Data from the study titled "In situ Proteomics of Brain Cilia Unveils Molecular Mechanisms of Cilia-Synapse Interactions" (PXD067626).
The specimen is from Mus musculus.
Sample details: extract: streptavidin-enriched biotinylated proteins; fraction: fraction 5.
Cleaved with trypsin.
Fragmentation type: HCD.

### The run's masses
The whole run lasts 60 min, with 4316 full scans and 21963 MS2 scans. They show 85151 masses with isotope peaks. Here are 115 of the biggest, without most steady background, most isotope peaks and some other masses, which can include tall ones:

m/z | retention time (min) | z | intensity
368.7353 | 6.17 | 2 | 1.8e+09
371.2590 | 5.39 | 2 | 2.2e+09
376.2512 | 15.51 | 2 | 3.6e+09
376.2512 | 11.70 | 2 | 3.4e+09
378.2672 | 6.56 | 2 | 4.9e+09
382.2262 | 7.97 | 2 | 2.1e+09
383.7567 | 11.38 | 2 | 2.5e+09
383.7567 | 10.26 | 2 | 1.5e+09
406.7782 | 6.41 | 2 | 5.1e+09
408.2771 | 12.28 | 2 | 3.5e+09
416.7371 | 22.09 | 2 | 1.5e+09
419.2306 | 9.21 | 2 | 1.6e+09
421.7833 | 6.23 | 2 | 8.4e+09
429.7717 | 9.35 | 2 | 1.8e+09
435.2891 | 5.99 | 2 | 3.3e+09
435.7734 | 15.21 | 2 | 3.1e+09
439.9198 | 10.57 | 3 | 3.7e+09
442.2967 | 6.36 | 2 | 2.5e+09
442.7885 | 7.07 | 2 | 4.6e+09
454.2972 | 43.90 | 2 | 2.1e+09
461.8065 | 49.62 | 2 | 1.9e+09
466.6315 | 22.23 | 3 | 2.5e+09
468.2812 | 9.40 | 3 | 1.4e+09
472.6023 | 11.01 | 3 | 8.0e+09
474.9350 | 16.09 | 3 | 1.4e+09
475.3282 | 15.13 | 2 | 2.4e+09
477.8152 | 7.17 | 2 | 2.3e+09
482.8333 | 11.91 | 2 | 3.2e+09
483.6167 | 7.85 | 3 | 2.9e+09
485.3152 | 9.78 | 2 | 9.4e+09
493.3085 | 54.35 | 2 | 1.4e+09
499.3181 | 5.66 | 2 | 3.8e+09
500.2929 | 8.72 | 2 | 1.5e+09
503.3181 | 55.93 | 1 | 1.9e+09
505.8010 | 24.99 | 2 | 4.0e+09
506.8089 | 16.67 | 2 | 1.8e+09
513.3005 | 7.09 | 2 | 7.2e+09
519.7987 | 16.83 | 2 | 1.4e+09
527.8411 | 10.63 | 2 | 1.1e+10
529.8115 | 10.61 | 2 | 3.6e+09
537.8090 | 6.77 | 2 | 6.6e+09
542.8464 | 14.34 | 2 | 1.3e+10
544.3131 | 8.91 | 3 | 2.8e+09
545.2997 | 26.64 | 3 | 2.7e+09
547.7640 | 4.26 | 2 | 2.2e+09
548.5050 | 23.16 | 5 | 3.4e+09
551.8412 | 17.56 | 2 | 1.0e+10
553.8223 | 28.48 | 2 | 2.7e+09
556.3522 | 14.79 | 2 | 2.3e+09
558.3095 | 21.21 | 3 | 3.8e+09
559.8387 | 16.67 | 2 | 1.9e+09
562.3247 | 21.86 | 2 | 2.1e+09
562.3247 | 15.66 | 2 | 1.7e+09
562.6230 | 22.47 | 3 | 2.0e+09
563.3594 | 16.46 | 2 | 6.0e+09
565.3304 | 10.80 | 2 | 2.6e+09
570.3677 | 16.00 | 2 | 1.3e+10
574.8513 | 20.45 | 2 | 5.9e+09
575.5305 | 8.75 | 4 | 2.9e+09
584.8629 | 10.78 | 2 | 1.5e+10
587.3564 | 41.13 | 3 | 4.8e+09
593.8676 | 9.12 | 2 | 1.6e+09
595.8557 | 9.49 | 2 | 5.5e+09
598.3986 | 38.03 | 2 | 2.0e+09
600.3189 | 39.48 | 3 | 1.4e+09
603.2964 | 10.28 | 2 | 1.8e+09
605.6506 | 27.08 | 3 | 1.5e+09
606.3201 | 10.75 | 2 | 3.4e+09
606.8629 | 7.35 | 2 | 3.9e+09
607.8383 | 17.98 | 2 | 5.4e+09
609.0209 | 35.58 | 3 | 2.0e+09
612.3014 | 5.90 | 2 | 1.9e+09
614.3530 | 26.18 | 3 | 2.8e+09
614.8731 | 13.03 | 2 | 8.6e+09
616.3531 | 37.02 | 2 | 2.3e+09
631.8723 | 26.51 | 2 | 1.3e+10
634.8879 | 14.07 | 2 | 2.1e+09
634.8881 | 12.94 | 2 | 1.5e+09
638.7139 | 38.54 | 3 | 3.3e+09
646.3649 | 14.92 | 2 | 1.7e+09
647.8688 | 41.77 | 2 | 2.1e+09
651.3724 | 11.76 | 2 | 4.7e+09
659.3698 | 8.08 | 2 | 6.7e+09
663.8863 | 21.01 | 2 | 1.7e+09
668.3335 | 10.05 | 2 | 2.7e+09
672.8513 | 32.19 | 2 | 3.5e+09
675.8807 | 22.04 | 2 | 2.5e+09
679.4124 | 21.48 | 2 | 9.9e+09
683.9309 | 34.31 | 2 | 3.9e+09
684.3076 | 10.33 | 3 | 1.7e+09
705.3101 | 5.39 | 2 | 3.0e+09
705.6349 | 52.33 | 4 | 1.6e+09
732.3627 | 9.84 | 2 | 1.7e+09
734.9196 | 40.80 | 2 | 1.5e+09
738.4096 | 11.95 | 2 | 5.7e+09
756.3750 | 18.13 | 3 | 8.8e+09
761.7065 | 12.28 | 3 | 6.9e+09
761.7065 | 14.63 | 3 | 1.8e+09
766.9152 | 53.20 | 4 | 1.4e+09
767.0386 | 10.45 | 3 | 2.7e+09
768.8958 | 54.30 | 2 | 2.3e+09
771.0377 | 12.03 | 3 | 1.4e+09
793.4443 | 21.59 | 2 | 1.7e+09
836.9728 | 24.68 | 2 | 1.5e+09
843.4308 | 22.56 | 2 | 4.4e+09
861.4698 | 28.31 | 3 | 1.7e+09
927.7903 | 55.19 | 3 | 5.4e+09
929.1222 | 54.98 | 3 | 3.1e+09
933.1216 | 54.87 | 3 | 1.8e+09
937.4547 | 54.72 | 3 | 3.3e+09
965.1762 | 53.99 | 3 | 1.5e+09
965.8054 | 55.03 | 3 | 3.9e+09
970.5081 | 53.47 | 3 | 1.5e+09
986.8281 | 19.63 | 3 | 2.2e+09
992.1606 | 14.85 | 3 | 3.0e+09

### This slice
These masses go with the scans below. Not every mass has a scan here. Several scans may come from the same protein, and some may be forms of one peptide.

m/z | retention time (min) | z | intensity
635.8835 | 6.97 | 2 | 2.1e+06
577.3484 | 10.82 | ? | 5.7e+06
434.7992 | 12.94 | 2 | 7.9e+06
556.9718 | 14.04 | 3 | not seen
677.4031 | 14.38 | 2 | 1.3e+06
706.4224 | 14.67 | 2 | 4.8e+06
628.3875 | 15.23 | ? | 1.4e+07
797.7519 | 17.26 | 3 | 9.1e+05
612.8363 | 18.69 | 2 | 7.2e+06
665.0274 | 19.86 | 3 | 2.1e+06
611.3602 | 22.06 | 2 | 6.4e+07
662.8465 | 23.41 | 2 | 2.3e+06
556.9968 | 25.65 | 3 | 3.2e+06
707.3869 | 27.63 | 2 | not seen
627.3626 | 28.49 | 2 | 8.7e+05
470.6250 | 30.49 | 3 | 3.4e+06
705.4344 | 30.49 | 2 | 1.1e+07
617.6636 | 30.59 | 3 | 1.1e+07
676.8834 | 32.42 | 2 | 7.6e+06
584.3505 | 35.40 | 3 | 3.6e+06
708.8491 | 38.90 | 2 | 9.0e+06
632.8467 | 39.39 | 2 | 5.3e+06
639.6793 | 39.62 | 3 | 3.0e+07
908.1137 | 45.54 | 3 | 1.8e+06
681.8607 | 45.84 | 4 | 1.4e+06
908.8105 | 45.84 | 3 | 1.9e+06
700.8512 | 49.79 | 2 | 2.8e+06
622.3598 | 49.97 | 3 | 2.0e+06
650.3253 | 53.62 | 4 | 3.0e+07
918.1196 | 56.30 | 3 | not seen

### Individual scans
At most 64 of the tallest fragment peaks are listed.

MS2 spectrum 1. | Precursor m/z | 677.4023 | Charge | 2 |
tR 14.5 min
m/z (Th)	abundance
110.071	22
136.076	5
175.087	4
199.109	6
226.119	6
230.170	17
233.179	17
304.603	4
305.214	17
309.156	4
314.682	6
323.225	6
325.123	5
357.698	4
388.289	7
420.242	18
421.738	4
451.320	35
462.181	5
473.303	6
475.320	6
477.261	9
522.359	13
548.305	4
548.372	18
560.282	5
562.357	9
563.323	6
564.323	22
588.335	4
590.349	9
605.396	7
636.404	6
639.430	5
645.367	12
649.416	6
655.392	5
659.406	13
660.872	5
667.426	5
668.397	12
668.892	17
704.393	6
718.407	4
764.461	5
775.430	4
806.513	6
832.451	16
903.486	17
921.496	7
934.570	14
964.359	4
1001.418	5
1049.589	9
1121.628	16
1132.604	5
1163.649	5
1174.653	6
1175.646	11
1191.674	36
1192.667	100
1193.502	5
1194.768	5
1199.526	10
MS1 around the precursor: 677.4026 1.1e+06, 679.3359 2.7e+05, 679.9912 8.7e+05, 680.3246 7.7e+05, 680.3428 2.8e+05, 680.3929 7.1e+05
Fragment assignments:
- 451.320: y1
- 522.359: y2
- 764.461: y4
- 934.570: y6
- 420.242: b1
- 477.261: b2
- 590.349: b3
- 704.393: b4
- 832.451: b5
- 903.486: b6
- 562.357: a3
- 668.397: precursor-H2O²⁺
- 668.892: precursor-NH3²⁺
- 305.214: cleaved tag
Sequences that fit: {"(tmtpro)-DGLNQAK(tmtpro)": 0.95}
Source protein: Wings apart-like protein homolog (Wapl, Q65Z40)

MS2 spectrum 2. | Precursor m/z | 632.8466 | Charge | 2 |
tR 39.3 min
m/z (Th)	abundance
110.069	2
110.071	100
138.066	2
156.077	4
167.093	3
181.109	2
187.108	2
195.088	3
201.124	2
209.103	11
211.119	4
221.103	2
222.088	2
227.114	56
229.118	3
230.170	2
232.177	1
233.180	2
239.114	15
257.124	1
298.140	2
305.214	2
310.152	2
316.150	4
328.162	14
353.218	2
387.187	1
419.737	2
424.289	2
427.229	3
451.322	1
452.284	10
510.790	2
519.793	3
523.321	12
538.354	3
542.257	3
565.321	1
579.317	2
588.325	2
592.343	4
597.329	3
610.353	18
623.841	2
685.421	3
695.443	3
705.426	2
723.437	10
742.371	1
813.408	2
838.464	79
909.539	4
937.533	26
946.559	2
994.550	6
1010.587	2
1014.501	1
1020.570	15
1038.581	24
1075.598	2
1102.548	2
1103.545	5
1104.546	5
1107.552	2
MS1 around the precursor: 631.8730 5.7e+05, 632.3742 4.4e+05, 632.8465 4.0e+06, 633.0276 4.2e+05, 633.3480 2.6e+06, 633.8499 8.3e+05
Fragment assignments:
- 227.114: y2
- 328.162: y3
- 427.229: y4
- 542.257: y5
- 742.371: y7
- 813.408: y8
- 452.284: b1
- 523.321: b2
- 610.353: b3
- 723.437: b4
- 838.464: b5
- 937.533: b6
- 1038.581: b7
- 588.325: b8²⁺
- 209.103: y2-H2O
- 310.152: y3-H2O
- 592.343: b3-H2O
- 705.426: b4-H2O
- 1020.570: b7-H2O
- 579.317: b8-H2O²⁺
- 424.289: a1
- 695.443: a4
- 909.539: a6
- 1010.587: a7
- 623.841: precursor-H2O²⁺
- 201.124: int SL
- 211.119: int TH-CO
- 221.103: int TH-H2O
- 229.118: int LD
- 239.114: int TH
- 298.140: int SLD-H2O
- 316.150: int SLD
- 387.187: int ASLD
- 110.071: imm(H)
- 305.214: cleaved tag
Sequences that fit: {"(tmtpro)-FASLDVTHA": 0.99}
Source protein: Glycine N-acyltransferase-like protein Keg1 (Keg1, Q9DCY0)

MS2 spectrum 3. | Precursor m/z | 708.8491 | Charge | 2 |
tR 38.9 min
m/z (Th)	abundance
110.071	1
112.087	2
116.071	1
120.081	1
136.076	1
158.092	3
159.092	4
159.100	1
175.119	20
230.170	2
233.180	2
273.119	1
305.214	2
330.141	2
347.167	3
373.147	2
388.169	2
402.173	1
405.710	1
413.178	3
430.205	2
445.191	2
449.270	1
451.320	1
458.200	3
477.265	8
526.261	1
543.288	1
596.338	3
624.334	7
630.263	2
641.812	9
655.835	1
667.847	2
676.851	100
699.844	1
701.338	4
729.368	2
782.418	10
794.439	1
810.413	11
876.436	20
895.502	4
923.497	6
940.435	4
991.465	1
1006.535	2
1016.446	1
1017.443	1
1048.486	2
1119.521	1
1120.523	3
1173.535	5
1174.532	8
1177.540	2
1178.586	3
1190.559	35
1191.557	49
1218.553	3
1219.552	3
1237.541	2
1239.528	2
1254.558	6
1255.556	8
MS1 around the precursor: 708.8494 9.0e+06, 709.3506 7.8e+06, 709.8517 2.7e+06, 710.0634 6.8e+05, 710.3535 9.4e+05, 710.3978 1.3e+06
Fragment assignments:
- 175.119: y1
- 347.167: y3
- 940.435: y7
- 477.265: b2
- 624.334: b3
- 810.413: b4
- 923.497: b5
- 158.092: y1-NH3
- 273.119: y2-NH3
- 330.141: y3-NH3
- 430.205: y4-CH4SO
- 543.288: y5-CH4SO
- 729.368: y6-CH4SO
- 876.436: y7-CH4SO
- 991.465: y8-CH4SO
- 1006.535: b6-CH4SO
- 1178.586: b8-CH4SO
- 449.270: a2
- 596.338: a3
- 782.418: a4
- 895.502: a5
- 676.851: precursor-CH4SO²⁺
- 699.844: precursor-H2O²⁺
- 112.087: imm(R-NH3)
- 120.081: imm(F)
- 159.092: imm(W)
- 305.214: cleaved tag
Sequences that fit: {"(tmtpro)-GDFWLM(ox)GDR": 0.99}
Source protein: Acyl-coenzyme A synthetase ACSM2, mitochondrial (Acsm2, Q8K0L3)

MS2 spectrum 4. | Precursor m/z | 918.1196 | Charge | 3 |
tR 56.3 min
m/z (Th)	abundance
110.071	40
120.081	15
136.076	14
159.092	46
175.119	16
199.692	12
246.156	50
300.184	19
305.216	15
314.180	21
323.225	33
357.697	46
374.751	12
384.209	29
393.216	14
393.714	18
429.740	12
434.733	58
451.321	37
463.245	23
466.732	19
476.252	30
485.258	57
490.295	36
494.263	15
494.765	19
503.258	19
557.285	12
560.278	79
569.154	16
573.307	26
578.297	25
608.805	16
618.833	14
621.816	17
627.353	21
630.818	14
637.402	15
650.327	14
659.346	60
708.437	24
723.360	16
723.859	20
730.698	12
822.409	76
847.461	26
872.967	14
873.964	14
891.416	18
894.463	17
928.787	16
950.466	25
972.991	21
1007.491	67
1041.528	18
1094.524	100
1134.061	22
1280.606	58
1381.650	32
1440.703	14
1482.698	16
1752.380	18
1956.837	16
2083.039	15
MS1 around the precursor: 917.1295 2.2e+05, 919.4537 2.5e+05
Fragment assignments: -
Sequences that fit: no confident match

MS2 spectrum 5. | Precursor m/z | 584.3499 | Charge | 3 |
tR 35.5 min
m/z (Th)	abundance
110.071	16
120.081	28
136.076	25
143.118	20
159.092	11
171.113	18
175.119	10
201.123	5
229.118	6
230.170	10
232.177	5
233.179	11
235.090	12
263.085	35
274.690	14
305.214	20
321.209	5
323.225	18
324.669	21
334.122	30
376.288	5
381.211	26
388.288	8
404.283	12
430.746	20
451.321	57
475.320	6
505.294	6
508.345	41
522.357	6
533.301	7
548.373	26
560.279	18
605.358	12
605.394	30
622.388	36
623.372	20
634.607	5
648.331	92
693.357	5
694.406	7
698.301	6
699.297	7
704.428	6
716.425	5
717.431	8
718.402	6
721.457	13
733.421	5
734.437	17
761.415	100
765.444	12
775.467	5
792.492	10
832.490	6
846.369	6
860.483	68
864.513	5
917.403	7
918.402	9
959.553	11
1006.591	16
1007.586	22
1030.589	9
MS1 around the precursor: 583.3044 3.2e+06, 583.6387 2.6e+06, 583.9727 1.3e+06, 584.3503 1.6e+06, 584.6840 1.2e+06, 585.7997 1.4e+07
Fragment assignments:
- 451.321: y1
- 508.345: y2
- 622.388: y3
- 721.457: y4
- 792.492: y5
- 533.301: b2
- 648.331: b3
- 761.415: b4
- 860.483: b5
- 959.553: b6
- 1030.589: b7
- 605.358: y3-NH3
- 704.428: y4-NH3
- 775.467: y5-NH3
- 733.421: a4
- 832.490: a5
- 143.118: int VA-CO
- 171.113: int VA
- 201.123: int DL-CO
- 229.118: int DL
- 305.214: cleaved tag
Sequences that fit: {"(tmtpro)-NNDLVVAVNGK(tmtpro)": 0.99}
Source protein: Na(+)/H(+) exchange regulatory cofactor NHE-RF3 (Pdzk1, Q9JIL4)

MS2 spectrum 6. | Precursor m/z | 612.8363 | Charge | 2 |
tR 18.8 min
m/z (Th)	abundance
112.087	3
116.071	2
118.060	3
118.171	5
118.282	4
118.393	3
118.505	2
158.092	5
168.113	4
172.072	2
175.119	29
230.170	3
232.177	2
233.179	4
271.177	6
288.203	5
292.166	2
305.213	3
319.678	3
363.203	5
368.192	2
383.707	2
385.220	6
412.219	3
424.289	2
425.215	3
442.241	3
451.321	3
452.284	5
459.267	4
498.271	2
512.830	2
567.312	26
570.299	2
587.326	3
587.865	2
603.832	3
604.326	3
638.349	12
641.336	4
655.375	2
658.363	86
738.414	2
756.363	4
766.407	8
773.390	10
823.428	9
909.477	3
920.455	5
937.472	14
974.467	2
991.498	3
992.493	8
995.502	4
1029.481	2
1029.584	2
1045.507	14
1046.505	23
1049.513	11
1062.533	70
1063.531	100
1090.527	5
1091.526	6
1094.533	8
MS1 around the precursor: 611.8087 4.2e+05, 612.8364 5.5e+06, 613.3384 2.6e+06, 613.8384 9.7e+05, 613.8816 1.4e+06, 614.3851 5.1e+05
Fragment assignments:
- 175.119: y1
- 288.203: y2
- 459.267: y4
- 587.326: y5
- 658.363: y6
- 773.390: y7
- 452.284: b1
- 567.312: b2
- 638.349: b3
- 766.407: b4
- 823.428: b5
- 937.472: b6
- 158.092: y1-NH3
- 271.177: y2-NH3
- 385.220: y3-NH3
- 442.241: y4-NH3
- 570.299: y5-NH3
- 641.336: y6-NH3
- 756.363: y7-NH3
- 424.289: a1
- 738.414: a4
- 909.477: a6
- 603.832: precursor-H2O²⁺
- 604.326: precursor-NH3²⁺
- 172.072: int GN
- 112.087: imm(R-NH3)
- 305.213: cleaved tag
Sequences that fit: {"(tmtpro)-FDAQGNLR": 0.99}
Source protein: Phosphoenolpyruvate carboxykinase, cytosolic [GTP] (Pck1, Q9Z2V4)

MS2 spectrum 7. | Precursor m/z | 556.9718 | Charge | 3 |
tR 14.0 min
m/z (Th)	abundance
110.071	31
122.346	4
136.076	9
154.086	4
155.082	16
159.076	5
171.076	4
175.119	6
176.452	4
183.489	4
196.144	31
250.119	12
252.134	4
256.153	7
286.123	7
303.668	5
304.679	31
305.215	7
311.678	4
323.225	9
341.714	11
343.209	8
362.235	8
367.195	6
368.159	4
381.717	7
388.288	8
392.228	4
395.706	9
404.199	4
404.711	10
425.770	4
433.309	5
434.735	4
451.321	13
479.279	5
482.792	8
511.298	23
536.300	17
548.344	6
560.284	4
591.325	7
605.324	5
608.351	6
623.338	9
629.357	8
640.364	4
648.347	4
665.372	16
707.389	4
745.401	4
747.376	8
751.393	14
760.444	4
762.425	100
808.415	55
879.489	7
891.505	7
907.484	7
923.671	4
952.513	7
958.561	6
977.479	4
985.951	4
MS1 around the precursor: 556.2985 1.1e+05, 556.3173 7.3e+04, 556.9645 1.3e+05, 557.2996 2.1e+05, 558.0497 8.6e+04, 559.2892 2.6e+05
Fragment assignments:
- 175.119: y1
- 343.209: y3
- 511.298: y5
- 256.153: y5²⁺
- 608.351: y6
- 304.679: y6²⁺
- 665.372: y7
- 762.425: y8
- 381.717: y8²⁺
- 479.279: b2
- 536.300: b3
- 623.338: b4
- 751.393: b5
- 808.415: b6
- 907.484: b7
- 591.325: y6-NH3
- 648.347: y7-NH3
- 745.401: y8-NH3
- 605.324: b4-H2O
- 879.489: a7
- 155.082: int PG
- 252.134: int PGP
- 305.215: cleaved tag
Sequences that fit: {"(tmtpro)-SSGSQGVPGPPAPAR": 0.99}
Source protein: PDZ domain-containing protein GIPC2 (Gipc2, Q9Z2H7)

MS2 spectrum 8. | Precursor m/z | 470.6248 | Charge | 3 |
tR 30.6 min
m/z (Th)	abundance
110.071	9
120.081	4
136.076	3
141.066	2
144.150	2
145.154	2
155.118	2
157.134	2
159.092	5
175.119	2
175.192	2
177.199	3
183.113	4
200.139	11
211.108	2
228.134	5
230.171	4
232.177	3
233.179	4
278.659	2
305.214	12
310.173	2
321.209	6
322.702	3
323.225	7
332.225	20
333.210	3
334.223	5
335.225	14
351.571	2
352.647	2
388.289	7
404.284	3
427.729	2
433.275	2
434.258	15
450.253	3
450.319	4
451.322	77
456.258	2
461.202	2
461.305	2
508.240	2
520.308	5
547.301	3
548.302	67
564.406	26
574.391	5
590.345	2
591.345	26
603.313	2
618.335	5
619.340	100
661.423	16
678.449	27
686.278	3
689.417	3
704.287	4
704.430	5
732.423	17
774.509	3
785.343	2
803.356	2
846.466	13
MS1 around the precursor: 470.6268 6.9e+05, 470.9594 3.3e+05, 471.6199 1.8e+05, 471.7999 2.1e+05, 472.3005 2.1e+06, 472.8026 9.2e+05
Fragment assignments:
- 451.322: y1
- 564.406: y2
- 678.449: y3
- 434.258: b1
- 548.302: b2
- 619.340: b3
- 732.423: b4
- 846.466: b5
- 661.423: y3-NH3
- 774.509: y4-NH3
- 520.308: a2
- 591.345: a3
- 704.430: a4
- 200.139: int LN-CO
- 228.134: int LN
- 305.214: cleaved tag
Sequences that fit: {"(tmtpro)-ENALNLK(tmtpro)": 0.98}
Source protein: Phosphoenolpyruvate carboxykinase, cytosolic [GTP] (Pck1, Q9Z2V4)

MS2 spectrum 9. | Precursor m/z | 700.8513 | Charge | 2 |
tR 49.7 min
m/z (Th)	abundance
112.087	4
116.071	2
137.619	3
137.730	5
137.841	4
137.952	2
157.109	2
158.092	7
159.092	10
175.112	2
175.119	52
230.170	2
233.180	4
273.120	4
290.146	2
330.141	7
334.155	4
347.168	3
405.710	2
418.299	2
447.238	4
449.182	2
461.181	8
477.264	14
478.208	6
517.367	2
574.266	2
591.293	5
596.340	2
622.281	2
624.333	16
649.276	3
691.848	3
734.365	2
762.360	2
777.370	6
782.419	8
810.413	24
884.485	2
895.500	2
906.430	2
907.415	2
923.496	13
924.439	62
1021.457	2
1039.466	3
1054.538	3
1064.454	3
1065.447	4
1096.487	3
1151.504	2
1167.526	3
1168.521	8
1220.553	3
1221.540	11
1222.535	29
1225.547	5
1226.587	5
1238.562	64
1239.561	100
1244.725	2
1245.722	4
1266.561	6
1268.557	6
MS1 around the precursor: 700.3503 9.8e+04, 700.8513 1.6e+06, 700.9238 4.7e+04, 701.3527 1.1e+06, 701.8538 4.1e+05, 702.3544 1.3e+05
Compared with scan 3, this peptide measures about 16.00 Da lighter. The peaks in common include scan 3's b2, b3, b4, b5, y1 and y3. Moved by the same mass: scan 3's y7 to 924.439.
Fragment assignments:
- 175.119: y1
- 290.146: y2
- 347.168: y3
- 478.208: y4
- 591.293: y5
- 777.370: y6
- 924.439: y7
- 1039.466: y8
- 477.264: b2
- 624.333: b3
- 810.413: b4
- 923.496: b5
- 1054.538: b6
- 1226.587: b8
- 157.109: y1-H2O
- 158.092: y1-NH3
- 273.120: y2-NH3
- 330.141: y3-NH3
- 461.181: y4-NH3
- 574.266: y5-NH3
- 906.430: y7-H2O
- 907.415: y7-NH3
- 1021.457: y8-H2O
- 596.340: a3
- 782.419: a4
- 895.500: a5
- 691.848: precursor-H2O²⁺
- 334.155: int FW
- 447.238: int FWL
- 449.182: int DFW
- 112.087: imm(R-NH3)
- 159.092: imm(W)
Sequences that fit: {"(tmtpro)-GDFWLMGDR": 0.99}
Source protein: Acyl-coenzyme A synthetase ACSM2, mitochondrial (Acsm2, Q8K0L3)

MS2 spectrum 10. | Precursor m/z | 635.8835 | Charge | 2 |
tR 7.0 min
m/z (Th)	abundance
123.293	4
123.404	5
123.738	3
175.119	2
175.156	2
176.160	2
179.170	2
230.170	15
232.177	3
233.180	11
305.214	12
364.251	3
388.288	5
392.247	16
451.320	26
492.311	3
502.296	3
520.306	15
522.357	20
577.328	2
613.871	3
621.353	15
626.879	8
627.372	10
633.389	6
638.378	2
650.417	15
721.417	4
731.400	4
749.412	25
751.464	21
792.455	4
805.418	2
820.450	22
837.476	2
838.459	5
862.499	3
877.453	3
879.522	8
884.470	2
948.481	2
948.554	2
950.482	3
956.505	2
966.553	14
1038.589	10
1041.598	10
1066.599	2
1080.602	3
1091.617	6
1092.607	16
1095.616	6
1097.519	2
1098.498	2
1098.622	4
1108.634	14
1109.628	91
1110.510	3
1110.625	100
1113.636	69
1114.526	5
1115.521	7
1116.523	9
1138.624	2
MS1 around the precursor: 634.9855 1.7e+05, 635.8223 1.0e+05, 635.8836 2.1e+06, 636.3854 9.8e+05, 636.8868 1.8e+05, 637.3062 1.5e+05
Fragment assignments:
- 451.320: y1
- 522.357: y2
- 650.417: y4
- 751.464: y5
- 879.522: y6
- 392.247: b1
- 520.306: b2
- 621.353: b3
- 749.412: b5
- 820.450: b6
- 633.389: y4-NH3
- 862.499: y6-NH3
- 502.296: b2-H2O
- 731.400: b5-H2O
- 364.251: a1
- 492.311: a2
- 721.417: a5
- 792.455: a6
- 626.879: precursor-H2O²⁺
- 627.372: precursor-NH3²⁺
- 305.214: cleaved tag
Sequences that fit: {"(tmtpro)-SQTAGAK(tmtpro)": 0.95}
Source protein: Neurobeachin (Nbea, Q9EPN1)

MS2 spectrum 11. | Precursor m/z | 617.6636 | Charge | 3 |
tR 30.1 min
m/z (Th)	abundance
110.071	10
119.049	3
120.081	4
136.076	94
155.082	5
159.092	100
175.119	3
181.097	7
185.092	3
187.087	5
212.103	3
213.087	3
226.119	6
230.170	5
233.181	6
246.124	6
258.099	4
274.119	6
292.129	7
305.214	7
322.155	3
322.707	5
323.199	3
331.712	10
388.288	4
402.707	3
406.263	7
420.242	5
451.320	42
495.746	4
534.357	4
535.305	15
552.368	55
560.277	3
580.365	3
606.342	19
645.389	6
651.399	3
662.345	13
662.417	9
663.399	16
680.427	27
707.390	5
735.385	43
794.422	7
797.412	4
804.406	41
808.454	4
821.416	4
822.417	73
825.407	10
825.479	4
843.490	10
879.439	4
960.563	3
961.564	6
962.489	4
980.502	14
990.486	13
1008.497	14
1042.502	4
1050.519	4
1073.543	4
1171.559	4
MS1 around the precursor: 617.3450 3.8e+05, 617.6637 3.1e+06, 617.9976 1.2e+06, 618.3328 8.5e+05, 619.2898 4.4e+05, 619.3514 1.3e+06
Fragment assignments:
- 451.320: y1
- 552.368: y2
- 680.427: y3
- 843.490: y4
- 406.263: b1
- 535.305: b2
- 606.342: b3
- 735.385: b4
- 822.417: b5
- 1008.497: b6
- 1171.559: b7
- 534.357: y2-H2O
- 662.417: y3-H2O
- 663.399: y3-NH3
- 331.712: y3-H2O²⁺
- 825.479: y4-H2O
- 804.406: b5-H2O
- 990.486: b6-H2O
- 707.390: a4
- 794.422: a5
- 980.502: a6
- 246.124: int SW-CO
- 274.119: int SW
- 292.129: int YQ
- 136.076: imm(Y)
- 159.092: imm(W)
- 305.214: cleaved tag
Sequences that fit: {"(tmtpro)-TEAESWYQTK(tmtpro)": 0.99}
Source protein: Keratin, type II cytoskeletal 5 (KRT5, P13647, Homo sapiens) (or a close relative), a common contaminant

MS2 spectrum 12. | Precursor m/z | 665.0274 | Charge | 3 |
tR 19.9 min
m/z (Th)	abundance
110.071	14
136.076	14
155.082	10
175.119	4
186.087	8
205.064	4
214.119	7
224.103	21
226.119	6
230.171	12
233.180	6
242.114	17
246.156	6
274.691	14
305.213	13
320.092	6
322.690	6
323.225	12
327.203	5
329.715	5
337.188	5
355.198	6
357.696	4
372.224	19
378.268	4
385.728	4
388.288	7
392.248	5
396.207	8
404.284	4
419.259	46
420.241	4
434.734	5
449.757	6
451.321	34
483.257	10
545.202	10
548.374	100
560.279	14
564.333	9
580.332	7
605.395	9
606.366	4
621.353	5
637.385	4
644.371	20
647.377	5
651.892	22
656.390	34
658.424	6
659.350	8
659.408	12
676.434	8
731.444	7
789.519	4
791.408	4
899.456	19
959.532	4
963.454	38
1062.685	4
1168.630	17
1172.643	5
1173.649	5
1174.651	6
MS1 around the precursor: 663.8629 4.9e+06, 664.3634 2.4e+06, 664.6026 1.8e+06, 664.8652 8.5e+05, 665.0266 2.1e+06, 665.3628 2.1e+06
Fragment assignments:
- 451.321: y1
- 548.374: y2
- 274.691: y2²⁺
- 676.434: y3
- 789.519: y4
- 419.259: b1
- 644.371: b3
- 791.408: b4
- 963.454: b6
- 658.424: y3-H2O
- 659.408: y3-NH3
- 899.456: b6-CH4SO
- 659.350: precursor-NH3³⁺
- 224.103: int PGS-H2O
- 242.114: int PGS
- 320.092: int M(ox)GD
- 355.198: int PGSL
- 483.257: int PGSLQ
- 545.202: int PQM(ox)GD
- 305.213: cleaved tag
Sequences that fit: {"(tmtpro)-NPQM(ox)GDPGSLQPK(tmtpro)": 0.99}
Source protein: Formin-binding protein 1-like (Fnbp1l, Q8K012)

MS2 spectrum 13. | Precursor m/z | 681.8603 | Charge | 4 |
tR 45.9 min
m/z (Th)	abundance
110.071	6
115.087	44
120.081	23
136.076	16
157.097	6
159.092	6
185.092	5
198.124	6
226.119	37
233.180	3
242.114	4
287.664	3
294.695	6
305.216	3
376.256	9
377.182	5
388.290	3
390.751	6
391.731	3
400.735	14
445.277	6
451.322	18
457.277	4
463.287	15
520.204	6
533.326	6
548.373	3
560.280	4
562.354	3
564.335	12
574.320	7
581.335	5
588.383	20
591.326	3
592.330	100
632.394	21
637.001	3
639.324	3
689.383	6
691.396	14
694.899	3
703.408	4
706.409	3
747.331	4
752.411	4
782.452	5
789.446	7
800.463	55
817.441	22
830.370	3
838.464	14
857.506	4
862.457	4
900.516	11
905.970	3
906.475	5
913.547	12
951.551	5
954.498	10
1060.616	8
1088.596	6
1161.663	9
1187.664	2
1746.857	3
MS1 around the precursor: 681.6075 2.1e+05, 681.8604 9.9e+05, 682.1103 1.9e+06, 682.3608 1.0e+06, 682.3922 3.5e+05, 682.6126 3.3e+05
Fragment assignments:
- 451.322: y1
- 588.383: y2
- 294.695: y2²⁺
- 703.408: y3
- 800.463: y4
- 400.735: y4²⁺
- 913.547: y5
- 457.277: y5²⁺
- 1060.616: y6
- 1161.663: y7
- 581.335: y7²⁺
- 694.899: y9²⁺
- 752.411: y10²⁺
- 862.457: y12²⁺
- 905.970: y13²⁺
- 954.498: y14²⁺
- 376.256: b1
- 463.287: b2
- 592.330: b3
- 689.383: b4
- 817.441: b5
- 782.452: y4-H2O
- 391.731: y4-H2O²⁺
- 445.277: b2-H2O
- 574.320: b3-H2O
- 564.335: a3
- 789.446: a5
- 157.097: int PS-CO
- 185.092: int PS
- 198.124: int PQ-CO
- 226.119: int PQ
- 242.114: int PSG
- 520.204: int PSGYD
- 110.071: imm(H)
- 120.081: imm(F)
- 136.076: imm(Y)
- 305.216: cleaved tag
- 906.475: y13²⁺ isotope
Sequences that fit: {"(tmtpro)-ASEPQPSGYDNLTFLPDHK(tmtpro)": 0.99}
Source protein: Cadherin-related family member 5 (Cdhr5, Q8VHF2)

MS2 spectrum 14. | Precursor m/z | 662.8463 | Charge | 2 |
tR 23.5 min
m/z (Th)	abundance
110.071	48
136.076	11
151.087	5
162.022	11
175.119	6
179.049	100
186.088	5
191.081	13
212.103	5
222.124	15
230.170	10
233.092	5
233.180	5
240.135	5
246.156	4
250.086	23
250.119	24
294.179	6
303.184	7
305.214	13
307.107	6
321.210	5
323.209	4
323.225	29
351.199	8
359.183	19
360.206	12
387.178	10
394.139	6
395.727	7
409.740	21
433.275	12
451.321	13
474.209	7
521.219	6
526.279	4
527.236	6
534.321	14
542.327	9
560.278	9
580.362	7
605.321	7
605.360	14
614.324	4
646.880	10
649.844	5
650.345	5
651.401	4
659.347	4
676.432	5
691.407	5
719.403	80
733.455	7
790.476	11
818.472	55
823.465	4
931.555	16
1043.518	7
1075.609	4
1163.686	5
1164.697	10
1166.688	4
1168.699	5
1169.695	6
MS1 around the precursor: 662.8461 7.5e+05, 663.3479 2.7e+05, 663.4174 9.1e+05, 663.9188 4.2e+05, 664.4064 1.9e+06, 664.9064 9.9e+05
Fragment assignments:
- 179.049: y1
- 250.086: y2
- 307.107: y3
- 394.139: y4
- 433.275: b1
- 534.321: b2
- 605.360: b3
- 719.403: b4
- 818.472: b5
- 931.555: b6
- 1075.609: b8
- 691.407: a4
- 790.476: a5
- 186.088: int AN
- 305.214: cleaved tag
Sequences that fit: {"(tmtpro)-QTANVLSGAC(cam)": 0.99}
Source protein: Acyl-coenzyme A synthetase ACSM2, mitochondrial (Acsm2, Q8K0L3)

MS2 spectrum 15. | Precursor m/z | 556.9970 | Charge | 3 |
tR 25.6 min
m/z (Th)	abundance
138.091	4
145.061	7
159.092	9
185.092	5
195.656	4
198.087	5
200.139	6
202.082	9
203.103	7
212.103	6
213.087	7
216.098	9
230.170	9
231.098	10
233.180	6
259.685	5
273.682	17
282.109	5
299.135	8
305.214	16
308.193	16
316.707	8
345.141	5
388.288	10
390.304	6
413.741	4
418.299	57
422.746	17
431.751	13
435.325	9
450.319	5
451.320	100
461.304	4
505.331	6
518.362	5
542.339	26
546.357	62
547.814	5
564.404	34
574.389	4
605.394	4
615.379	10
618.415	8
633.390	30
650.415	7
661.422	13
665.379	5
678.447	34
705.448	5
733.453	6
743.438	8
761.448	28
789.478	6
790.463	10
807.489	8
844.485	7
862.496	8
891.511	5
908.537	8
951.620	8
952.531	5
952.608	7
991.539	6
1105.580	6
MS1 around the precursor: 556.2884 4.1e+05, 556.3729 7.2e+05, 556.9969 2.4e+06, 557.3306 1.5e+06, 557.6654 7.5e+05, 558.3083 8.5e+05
Fragment assignments:
- 451.320: y1
- 564.404: y2
- 678.447: y3
- 807.489: y4
- 908.537: y5
- 418.299: b1
- 546.357: b2
- 633.390: b3
- 761.448: b4
- 862.496: b5
- 991.539: b6
- 1105.580: b7
- 661.422: y3-NH3
- 789.478: y4-H2O
- 790.463: y4-NH3
- 891.511: y5-NH3
- 615.379: b3-H2O
- 743.438: b4-H2O
- 844.485: b5-H2O
- 390.304: a1
- 518.362: a2
- 605.394: a3
- 733.453: a4
- 198.087: int QS-H2O
- 203.103: int TE-CO
- 213.087: int TE-H2O
- 216.098: int QS
- 231.098: int TE
- 345.141: int TEN
- 305.214: cleaved tag
Sequences that fit: {"(tmtpro)-LQSQTENLK(tmtpro)": 0.99}

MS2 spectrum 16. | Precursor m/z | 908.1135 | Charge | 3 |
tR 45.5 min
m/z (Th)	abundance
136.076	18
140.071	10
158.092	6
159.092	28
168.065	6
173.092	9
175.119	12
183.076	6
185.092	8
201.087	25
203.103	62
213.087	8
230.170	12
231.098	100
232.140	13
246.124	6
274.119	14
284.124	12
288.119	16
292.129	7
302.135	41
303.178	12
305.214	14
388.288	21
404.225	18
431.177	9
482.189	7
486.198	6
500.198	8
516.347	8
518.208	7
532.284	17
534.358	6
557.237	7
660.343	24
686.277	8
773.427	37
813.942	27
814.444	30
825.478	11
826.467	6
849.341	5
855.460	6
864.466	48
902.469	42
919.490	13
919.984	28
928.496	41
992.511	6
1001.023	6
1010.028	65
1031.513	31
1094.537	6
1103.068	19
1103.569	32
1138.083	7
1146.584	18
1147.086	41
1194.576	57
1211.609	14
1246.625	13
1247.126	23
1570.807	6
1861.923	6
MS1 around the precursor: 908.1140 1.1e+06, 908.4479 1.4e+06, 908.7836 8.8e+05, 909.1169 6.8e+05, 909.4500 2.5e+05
Fragment assignments:
- 175.119: y1
- 232.140: y2
- 303.178: y3
- 404.225: y4
- 532.284: y5
- 660.343: y6
- 773.427: y7
- 902.469: y8
- 1031.513: y9
- 1194.576: y10
- 813.942: y11²⁺
- 864.466: y12²⁺
- 928.496: y13²⁺
- 1010.028: y14²⁺
- 1103.068: y15²⁺
- 1146.584: y16²⁺
- 1246.625: y18²⁺
- 231.098: b2
- 302.135: b3
- 431.177: b4
- 518.208: b5
- 158.092: y1-NH3
- 855.460: y12-H2O²⁺
- 919.490: y13-H2O²⁺
- 919.984: y13-NH3²⁺
- 1001.023: y14-H2O²⁺
- 213.087: b2-H2O
- 284.124: b3-H2O
- 500.198: b5-H2O
- 686.277: b6-H2O
- 849.341: b7-H2O
- 203.103: a2
- 173.092: int TA
- 183.076: int EA-H2O
- 201.087: int EA
- 246.124: int SW-CO
- 274.119: int SW
- 288.119: int AES
- 292.129: int YQ
- 516.347: int TK(tmtpro)-H2O
- 534.358: int TK(tmtpro)
- 825.478: int YQTK(tmtpro)
- 826.467: int TK(tmtpro)YE
- 136.076: imm(Y)
- 159.092: imm(W)
- 305.214: cleaved tag
- 814.444: y11²⁺ isotope
- 1103.569: y15²⁺ isotope
- 1147.086: y16²⁺ isotope
- 1247.126: y18²⁺ isotope
Sequences that fit: {"TEAESWYQTK(tmtpro)YEELQQTAGR": 0.99}
Source protein: Keratin, type II cytoskeletal 5 (KRT5, P13647, Homo sapiens) (or a close relative), a common contaminant

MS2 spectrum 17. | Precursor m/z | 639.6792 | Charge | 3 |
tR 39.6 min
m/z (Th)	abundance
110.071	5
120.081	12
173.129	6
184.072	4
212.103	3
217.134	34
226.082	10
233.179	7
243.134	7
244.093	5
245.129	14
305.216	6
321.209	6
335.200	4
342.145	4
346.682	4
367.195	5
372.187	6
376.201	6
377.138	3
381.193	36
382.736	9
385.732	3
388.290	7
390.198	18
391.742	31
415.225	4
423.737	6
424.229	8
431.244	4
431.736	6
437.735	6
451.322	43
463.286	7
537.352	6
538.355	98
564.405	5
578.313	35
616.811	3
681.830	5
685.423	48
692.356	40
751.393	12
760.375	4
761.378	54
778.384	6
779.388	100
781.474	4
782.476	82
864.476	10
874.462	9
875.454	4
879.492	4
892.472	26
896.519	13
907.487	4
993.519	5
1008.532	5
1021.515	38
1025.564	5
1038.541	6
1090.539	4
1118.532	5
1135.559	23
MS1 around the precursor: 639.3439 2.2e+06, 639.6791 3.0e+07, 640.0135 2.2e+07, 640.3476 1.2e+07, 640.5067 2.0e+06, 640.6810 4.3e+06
Fragment assignments:
- 451.322: y1
- 538.355: y2
- 685.423: y3
- 782.476: y4
- 391.742: y4²⁺
- 896.519: y5
- 1025.564: y6
- 463.286: b2
- 578.313: b3
- 692.356: b4
- 779.388: b5
- 892.472: b6
- 1021.515: b7
- 1135.559: b8
- 382.736: y4-H2O²⁺
- 879.492: y5-NH3
- 1008.532: y6-NH3
- 761.378: b5-H2O
- 874.462: b6-H2O
- 875.454: b6-NH3
- 1118.532: b8-NH3
- 751.393: a5
- 864.476: a6
- 993.519: a7
- 212.103: int NP
- 217.134: int PF-CO
- 226.082: int EN-H2O
- 243.134: int LE
- 244.093: int EN
- 245.129: int PF
- 120.081: imm(F)
- 305.216: cleaved tag
Sequences that fit: {"(tmtpro)-SADNSLENPFSK(tmtpro)": 0.99}
Source protein: Disabled homolog 2 (Dab2, P98078)

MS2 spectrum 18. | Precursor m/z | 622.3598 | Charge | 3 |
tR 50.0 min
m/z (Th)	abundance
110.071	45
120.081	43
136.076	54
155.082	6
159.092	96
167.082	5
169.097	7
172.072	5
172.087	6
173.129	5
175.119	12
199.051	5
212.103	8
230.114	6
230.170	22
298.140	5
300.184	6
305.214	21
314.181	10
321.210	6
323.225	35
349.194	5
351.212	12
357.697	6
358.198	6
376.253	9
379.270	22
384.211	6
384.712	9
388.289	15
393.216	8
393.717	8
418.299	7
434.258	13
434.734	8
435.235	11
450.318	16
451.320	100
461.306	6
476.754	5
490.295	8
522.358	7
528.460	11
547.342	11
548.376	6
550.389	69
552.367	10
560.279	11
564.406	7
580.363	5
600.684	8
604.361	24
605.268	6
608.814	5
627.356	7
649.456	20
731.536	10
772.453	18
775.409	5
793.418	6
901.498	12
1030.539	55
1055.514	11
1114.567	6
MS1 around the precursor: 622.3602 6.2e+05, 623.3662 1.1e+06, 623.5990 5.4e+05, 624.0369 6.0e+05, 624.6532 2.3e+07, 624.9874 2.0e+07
Fragment assignments:
- 451.320: y1
- 550.389: y2
- 649.456: y3
- 434.258: b1
- 547.342: b2
- 604.361: b3
- 772.453: b5
- 901.498: b6
- 1030.539: b7
- 155.082: int GP
- 169.097: int PA
- 298.140: int PAE
- 159.092: imm(W)
- 305.214: cleaved tag
Sequences that fit: {"(tmtpro)-EIGPAEEWVVK(tmtpro)": 0.99}
Source protein: Reticulon-3 (Rtn3, Q9ES97)

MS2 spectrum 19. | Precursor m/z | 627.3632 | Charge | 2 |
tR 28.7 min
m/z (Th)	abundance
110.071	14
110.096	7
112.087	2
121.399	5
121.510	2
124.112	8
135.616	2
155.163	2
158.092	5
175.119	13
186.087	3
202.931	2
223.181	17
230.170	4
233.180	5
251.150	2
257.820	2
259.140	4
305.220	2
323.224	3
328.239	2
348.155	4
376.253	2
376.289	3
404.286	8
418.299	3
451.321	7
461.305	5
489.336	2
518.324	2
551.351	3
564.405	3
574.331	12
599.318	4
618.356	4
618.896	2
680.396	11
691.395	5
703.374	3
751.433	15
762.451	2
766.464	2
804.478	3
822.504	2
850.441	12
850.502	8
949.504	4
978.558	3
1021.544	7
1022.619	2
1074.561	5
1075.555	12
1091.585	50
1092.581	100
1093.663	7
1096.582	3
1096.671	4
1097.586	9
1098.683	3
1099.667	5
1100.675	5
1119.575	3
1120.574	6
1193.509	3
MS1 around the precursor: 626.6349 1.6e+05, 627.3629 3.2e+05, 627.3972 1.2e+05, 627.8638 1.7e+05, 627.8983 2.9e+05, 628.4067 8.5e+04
Fragment assignments:
- 175.119: y1
- 574.331: y5
- 703.374: y6
- 850.441: y7
- 404.286: b1
- 551.351: b2
- 680.396: b3
- 751.433: b4
- 850.502: b5
- 978.558: b6
- 158.092: y1-NH3
- 259.140: y2-NH3
- 376.289: a1
- 822.504: a5
- 618.356: precursor-H2O²⁺
- 348.155: int FEA
- 112.087: imm(R-NH3)
Sequences that fit: {"(tmtpro)-VFEAVQTR": 0.99}
Source protein: DEP domain-containing protein 7 (Depdc7, Q91WS7)

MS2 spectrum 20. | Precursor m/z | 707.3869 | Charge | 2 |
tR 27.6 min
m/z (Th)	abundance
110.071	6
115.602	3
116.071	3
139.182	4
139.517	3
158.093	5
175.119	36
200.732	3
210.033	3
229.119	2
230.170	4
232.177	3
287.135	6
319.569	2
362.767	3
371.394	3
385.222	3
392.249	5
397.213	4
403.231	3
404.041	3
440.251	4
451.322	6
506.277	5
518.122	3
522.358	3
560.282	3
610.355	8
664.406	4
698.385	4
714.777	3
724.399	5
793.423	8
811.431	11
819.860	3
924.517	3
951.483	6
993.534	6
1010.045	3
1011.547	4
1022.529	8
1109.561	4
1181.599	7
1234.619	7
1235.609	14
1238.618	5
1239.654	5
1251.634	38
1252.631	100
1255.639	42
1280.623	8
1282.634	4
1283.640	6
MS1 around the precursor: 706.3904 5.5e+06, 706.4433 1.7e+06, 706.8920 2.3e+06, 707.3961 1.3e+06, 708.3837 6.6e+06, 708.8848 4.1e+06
Fragment assignments:
- 175.119: y1
- 403.231: y3
- 951.483: y8
- 1022.529: y9
- 392.249: b1
- 610.355: b3
- 724.399: b4
- 811.431: b5
- 924.517: b6
- 1011.547: b7
- 1239.654: b9
- 158.093: y1-NH3
- 287.135: y2-NH3
- 385.222: y3-H2O
- 793.423: b5-H2O
- 993.534: b7-H2O
- 698.385: precursor-H2O²⁺
Sequences that fit: {"(tmtpro)-SAFNSISVER": 0.99}
Source protein: Oxysterol-binding protein-related protein 3 (Osbpl3, Q9DBS9)

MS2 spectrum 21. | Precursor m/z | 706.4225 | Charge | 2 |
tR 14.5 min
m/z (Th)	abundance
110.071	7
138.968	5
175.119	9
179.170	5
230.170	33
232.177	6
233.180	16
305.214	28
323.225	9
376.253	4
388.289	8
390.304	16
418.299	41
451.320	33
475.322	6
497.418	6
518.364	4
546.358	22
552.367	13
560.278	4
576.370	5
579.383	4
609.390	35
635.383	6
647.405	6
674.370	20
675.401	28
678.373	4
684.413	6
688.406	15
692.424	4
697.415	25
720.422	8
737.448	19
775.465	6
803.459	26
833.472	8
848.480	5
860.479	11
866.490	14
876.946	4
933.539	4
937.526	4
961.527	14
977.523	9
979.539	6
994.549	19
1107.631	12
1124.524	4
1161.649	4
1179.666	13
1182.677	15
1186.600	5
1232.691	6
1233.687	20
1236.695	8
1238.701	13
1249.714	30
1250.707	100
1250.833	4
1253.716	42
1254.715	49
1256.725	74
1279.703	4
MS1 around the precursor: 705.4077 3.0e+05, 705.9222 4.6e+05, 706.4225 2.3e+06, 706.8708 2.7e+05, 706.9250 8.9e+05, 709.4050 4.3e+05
Fragment assignments:
- 451.320: y1
- 552.367: y2
- 609.390: y3
- 737.448: y4
- 866.490: y5
- 994.549: y6
- 418.299: b1
- 546.358: b2
- 675.401: b3
- 803.459: b4
- 860.479: b5
- 961.527: b6
- 720.422: y4-NH3
- 848.480: y5-H2O
- 977.523: y6-NH3
- 390.304: a1
- 518.364: a2
- 647.405: a3
- 775.465: a4
- 933.539: a6
- 697.415: precursor-H2O²⁺
- 305.214: cleaved tag
Sequences that fit: {"(tmtpro)-LQEQGTK(tmtpro)": 0.99}
Source protein: Keratin, type II cytoskeletal 5 (KRT5, P13647, Homo sapiens) (or a close relative), a common contaminant

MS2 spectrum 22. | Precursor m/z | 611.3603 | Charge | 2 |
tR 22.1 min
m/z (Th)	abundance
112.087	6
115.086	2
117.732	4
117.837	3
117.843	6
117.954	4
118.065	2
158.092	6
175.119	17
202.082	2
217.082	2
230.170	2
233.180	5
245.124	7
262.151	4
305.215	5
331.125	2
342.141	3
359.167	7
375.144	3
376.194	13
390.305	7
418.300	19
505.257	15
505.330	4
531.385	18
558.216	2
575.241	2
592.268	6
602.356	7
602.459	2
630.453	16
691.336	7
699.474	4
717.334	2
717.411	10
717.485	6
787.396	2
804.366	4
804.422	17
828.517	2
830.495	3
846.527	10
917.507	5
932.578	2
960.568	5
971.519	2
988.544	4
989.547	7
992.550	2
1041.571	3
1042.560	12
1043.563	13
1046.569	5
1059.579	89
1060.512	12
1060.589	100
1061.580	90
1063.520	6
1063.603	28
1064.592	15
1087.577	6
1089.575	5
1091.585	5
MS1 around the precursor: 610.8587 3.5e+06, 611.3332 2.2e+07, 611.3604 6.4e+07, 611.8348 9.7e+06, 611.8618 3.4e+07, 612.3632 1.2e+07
Fragment assignments:
- 175.119: y1
- 262.151: y2
- 376.194: y3
- 592.268: y5
- 691.336: y6
- 804.422: y7
- 418.300: b1
- 531.385: b2
- 630.453: b3
- 717.485: b4
- 846.527: b5
- 960.568: b6
- 158.092: y1-NH3
- 245.124: y2-NH3
- 359.167: y3-NH3
- 575.241: y5-NH3
- 787.396: y7-NH3
- 699.474: b4-H2O
- 828.517: b5-H2O
- 390.305: a1
- 602.459: a3
- 932.578: a6
- 602.356: precursor-H2O²⁺
- 331.125: int SEN
- 112.087: imm(R-NH3)
- 305.215: cleaved tag
Sequences that fit: {"(tmtpro)-LLVSENSR": 0.99}
Source protein: Acyl-coenzyme A synthetase ACSM2, mitochondrial (Acsm2, Q8K0L3)

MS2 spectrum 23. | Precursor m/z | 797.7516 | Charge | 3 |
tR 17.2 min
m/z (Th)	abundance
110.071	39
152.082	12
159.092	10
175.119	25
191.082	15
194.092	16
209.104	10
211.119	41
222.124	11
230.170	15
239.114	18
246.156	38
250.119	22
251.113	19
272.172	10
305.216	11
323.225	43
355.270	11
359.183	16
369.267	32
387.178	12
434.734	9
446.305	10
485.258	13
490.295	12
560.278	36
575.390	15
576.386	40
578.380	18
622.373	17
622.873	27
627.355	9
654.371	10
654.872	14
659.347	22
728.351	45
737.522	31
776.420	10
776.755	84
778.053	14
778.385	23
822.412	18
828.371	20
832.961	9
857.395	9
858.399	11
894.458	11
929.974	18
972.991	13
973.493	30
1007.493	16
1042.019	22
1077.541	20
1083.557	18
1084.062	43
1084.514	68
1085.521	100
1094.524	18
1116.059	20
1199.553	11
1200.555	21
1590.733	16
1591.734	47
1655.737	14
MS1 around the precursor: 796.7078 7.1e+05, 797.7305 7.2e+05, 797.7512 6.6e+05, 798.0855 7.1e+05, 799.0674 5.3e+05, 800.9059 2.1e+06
Fragment assignments:
- 175.119: y1
- 272.172: y2
- 728.351: y6
- 857.395: y7
- 1084.514: y10
- 1199.553: y11
- 737.522: b1
- 369.267: b1²⁺
- 446.305: b3²⁺
- 654.371: b7²⁺
- 305.216: cleaved tag
- 654.872: b7²⁺ isotope
Sequences that fit: {"(tmtpro)-K(tmtpro)PGP(ox)GMN(deam)GAVEPC(cam)AQPR": 0.70, "(tmtpro)-K(tmtpro)PGPGM(ox)N(deam)GAVEPC(cam)AQPR": 0.20, "(tmtpro)-K(tmtpro)P(ox)GPGMN(deam)GAVEPC(cam)AQPR": 0.10}
Source protein: Na(+)/H(+) exchange regulatory cofactor NHE-RF3 (Pdzk1, Q9JIL4)

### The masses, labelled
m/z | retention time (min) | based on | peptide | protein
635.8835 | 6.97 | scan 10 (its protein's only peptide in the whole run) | (tmtpro)-SQTAGAK(tmtpro) | Nbea (rests on one peptide)
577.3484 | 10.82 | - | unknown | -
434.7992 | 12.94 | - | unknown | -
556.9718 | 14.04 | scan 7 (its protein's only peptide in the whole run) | (tmtpro)-SSGSQGVPGPPAPAR | Gipc2 (rests on one peptide)
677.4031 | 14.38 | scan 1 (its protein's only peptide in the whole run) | (tmtpro)-DGLNQAK(tmtpro) | Wapl (rests on one peptide)
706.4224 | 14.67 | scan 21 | (tmtpro)-LQEQGTK(tmtpro) | KRT5 of Homo sapiens (or a close relative), a contaminant
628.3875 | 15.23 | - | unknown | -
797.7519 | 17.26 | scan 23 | (tmtpro)-K(tmtpro)PGP(ox)GMN(deam)GAVEPC(cam)AQPR (site uncertain) | Pdzk1
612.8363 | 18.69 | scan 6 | (tmtpro)-FDAQGNLR | Pck1
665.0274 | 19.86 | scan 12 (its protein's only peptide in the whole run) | (tmtpro)-NPQM(ox)GDPGSLQPK(tmtpro) | Fnbp1l (rests on one peptide)
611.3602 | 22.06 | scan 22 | (tmtpro)-LLVSENSR | Acsm2
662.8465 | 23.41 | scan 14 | (tmtpro)-QTANVLSGAC(cam) | Acsm2
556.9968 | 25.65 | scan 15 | (tmtpro)-LQSQTENLK(tmtpro) | -
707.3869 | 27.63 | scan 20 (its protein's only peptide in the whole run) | (tmtpro)-SAFNSISVER | Osbpl3 (rests on one peptide)
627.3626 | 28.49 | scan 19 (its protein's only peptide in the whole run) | (tmtpro)-VFEAVQTR | Depdc7 (rests on one peptide)
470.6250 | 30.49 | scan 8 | (tmtpro)-ENALNLK(tmtpro) | Pck1
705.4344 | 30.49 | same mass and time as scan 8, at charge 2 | (tmtpro)-ENALNLK(tmtpro) | Pck1
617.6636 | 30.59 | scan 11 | (tmtpro)-TEAESWYQTK(tmtpro) | KRT5 of Homo sapiens (or a close relative), a contaminant
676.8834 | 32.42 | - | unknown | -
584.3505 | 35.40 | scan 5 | (tmtpro)-NNDLVVAVNGK(tmtpro) | Pdzk1
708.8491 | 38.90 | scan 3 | (tmtpro)-GDFWLM(ox)GDR | Acsm2
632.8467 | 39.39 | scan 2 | (tmtpro)-FASLDVTHA | Keg1
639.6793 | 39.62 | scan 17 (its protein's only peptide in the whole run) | (tmtpro)-SADNSLENPFSK(tmtpro) | Dab2 (rests on one peptide)
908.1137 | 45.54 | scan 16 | TEAESWYQTK(tmtpro)YEELQQTAGR | KRT5 of Homo sapiens (or a close relative), a contaminant
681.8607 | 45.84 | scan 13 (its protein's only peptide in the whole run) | (tmtpro)-ASEPQPSGYDNLTFLPDHK(tmtpro) | Cdhr5 (rests on one peptide)
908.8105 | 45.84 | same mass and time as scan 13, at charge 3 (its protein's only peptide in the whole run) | (tmtpro)-ASEPQPSGYDNLTFLPDHK(tmtpro) | Cdhr5 (rests on one peptide)
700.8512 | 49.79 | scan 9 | (tmtpro)-GDFWLMGDR | Acsm2
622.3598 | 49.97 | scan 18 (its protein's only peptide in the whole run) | (tmtpro)-EIGPAEEWVVK(tmtpro) | Rtn3 (rests on one peptide)
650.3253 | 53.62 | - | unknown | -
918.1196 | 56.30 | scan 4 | unknown | -

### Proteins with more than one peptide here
- Scans 3, 9, 14 and 22: 3 peptides of Acyl-coenzyme A synthetase ACSM2, mitochondrial (Acsm2, Q8K0L3). These scans cover residues 92-101, 181-188 and 440-448 of its 575 residues.
- Scans 5 and 23: 2 peptides of Na(+)/H(+) exchange regulatory cofactor NHE-RF3 (Pdzk1, Q9JIL4). These scans cover residues 118-134 and 284-294 of its 519 residues.
- Scans 6 and 8: 2 peptides of Phosphoenolpyruvate carboxykinase, cytosolic [GTP] (Pck1, Q9Z2V4). These scans cover residues 317-324 and 561-567 of its 622 residues.
- Scans 11, 16 and 21: 3 peptides of Keratin, type II cytoskeletal 5 (KRT5, P13647, Homo sapiens), a common contaminant. These scans cover residues 203-209 and 355-374 of its 590 residues. 1 of the peptides could also come from a close relative.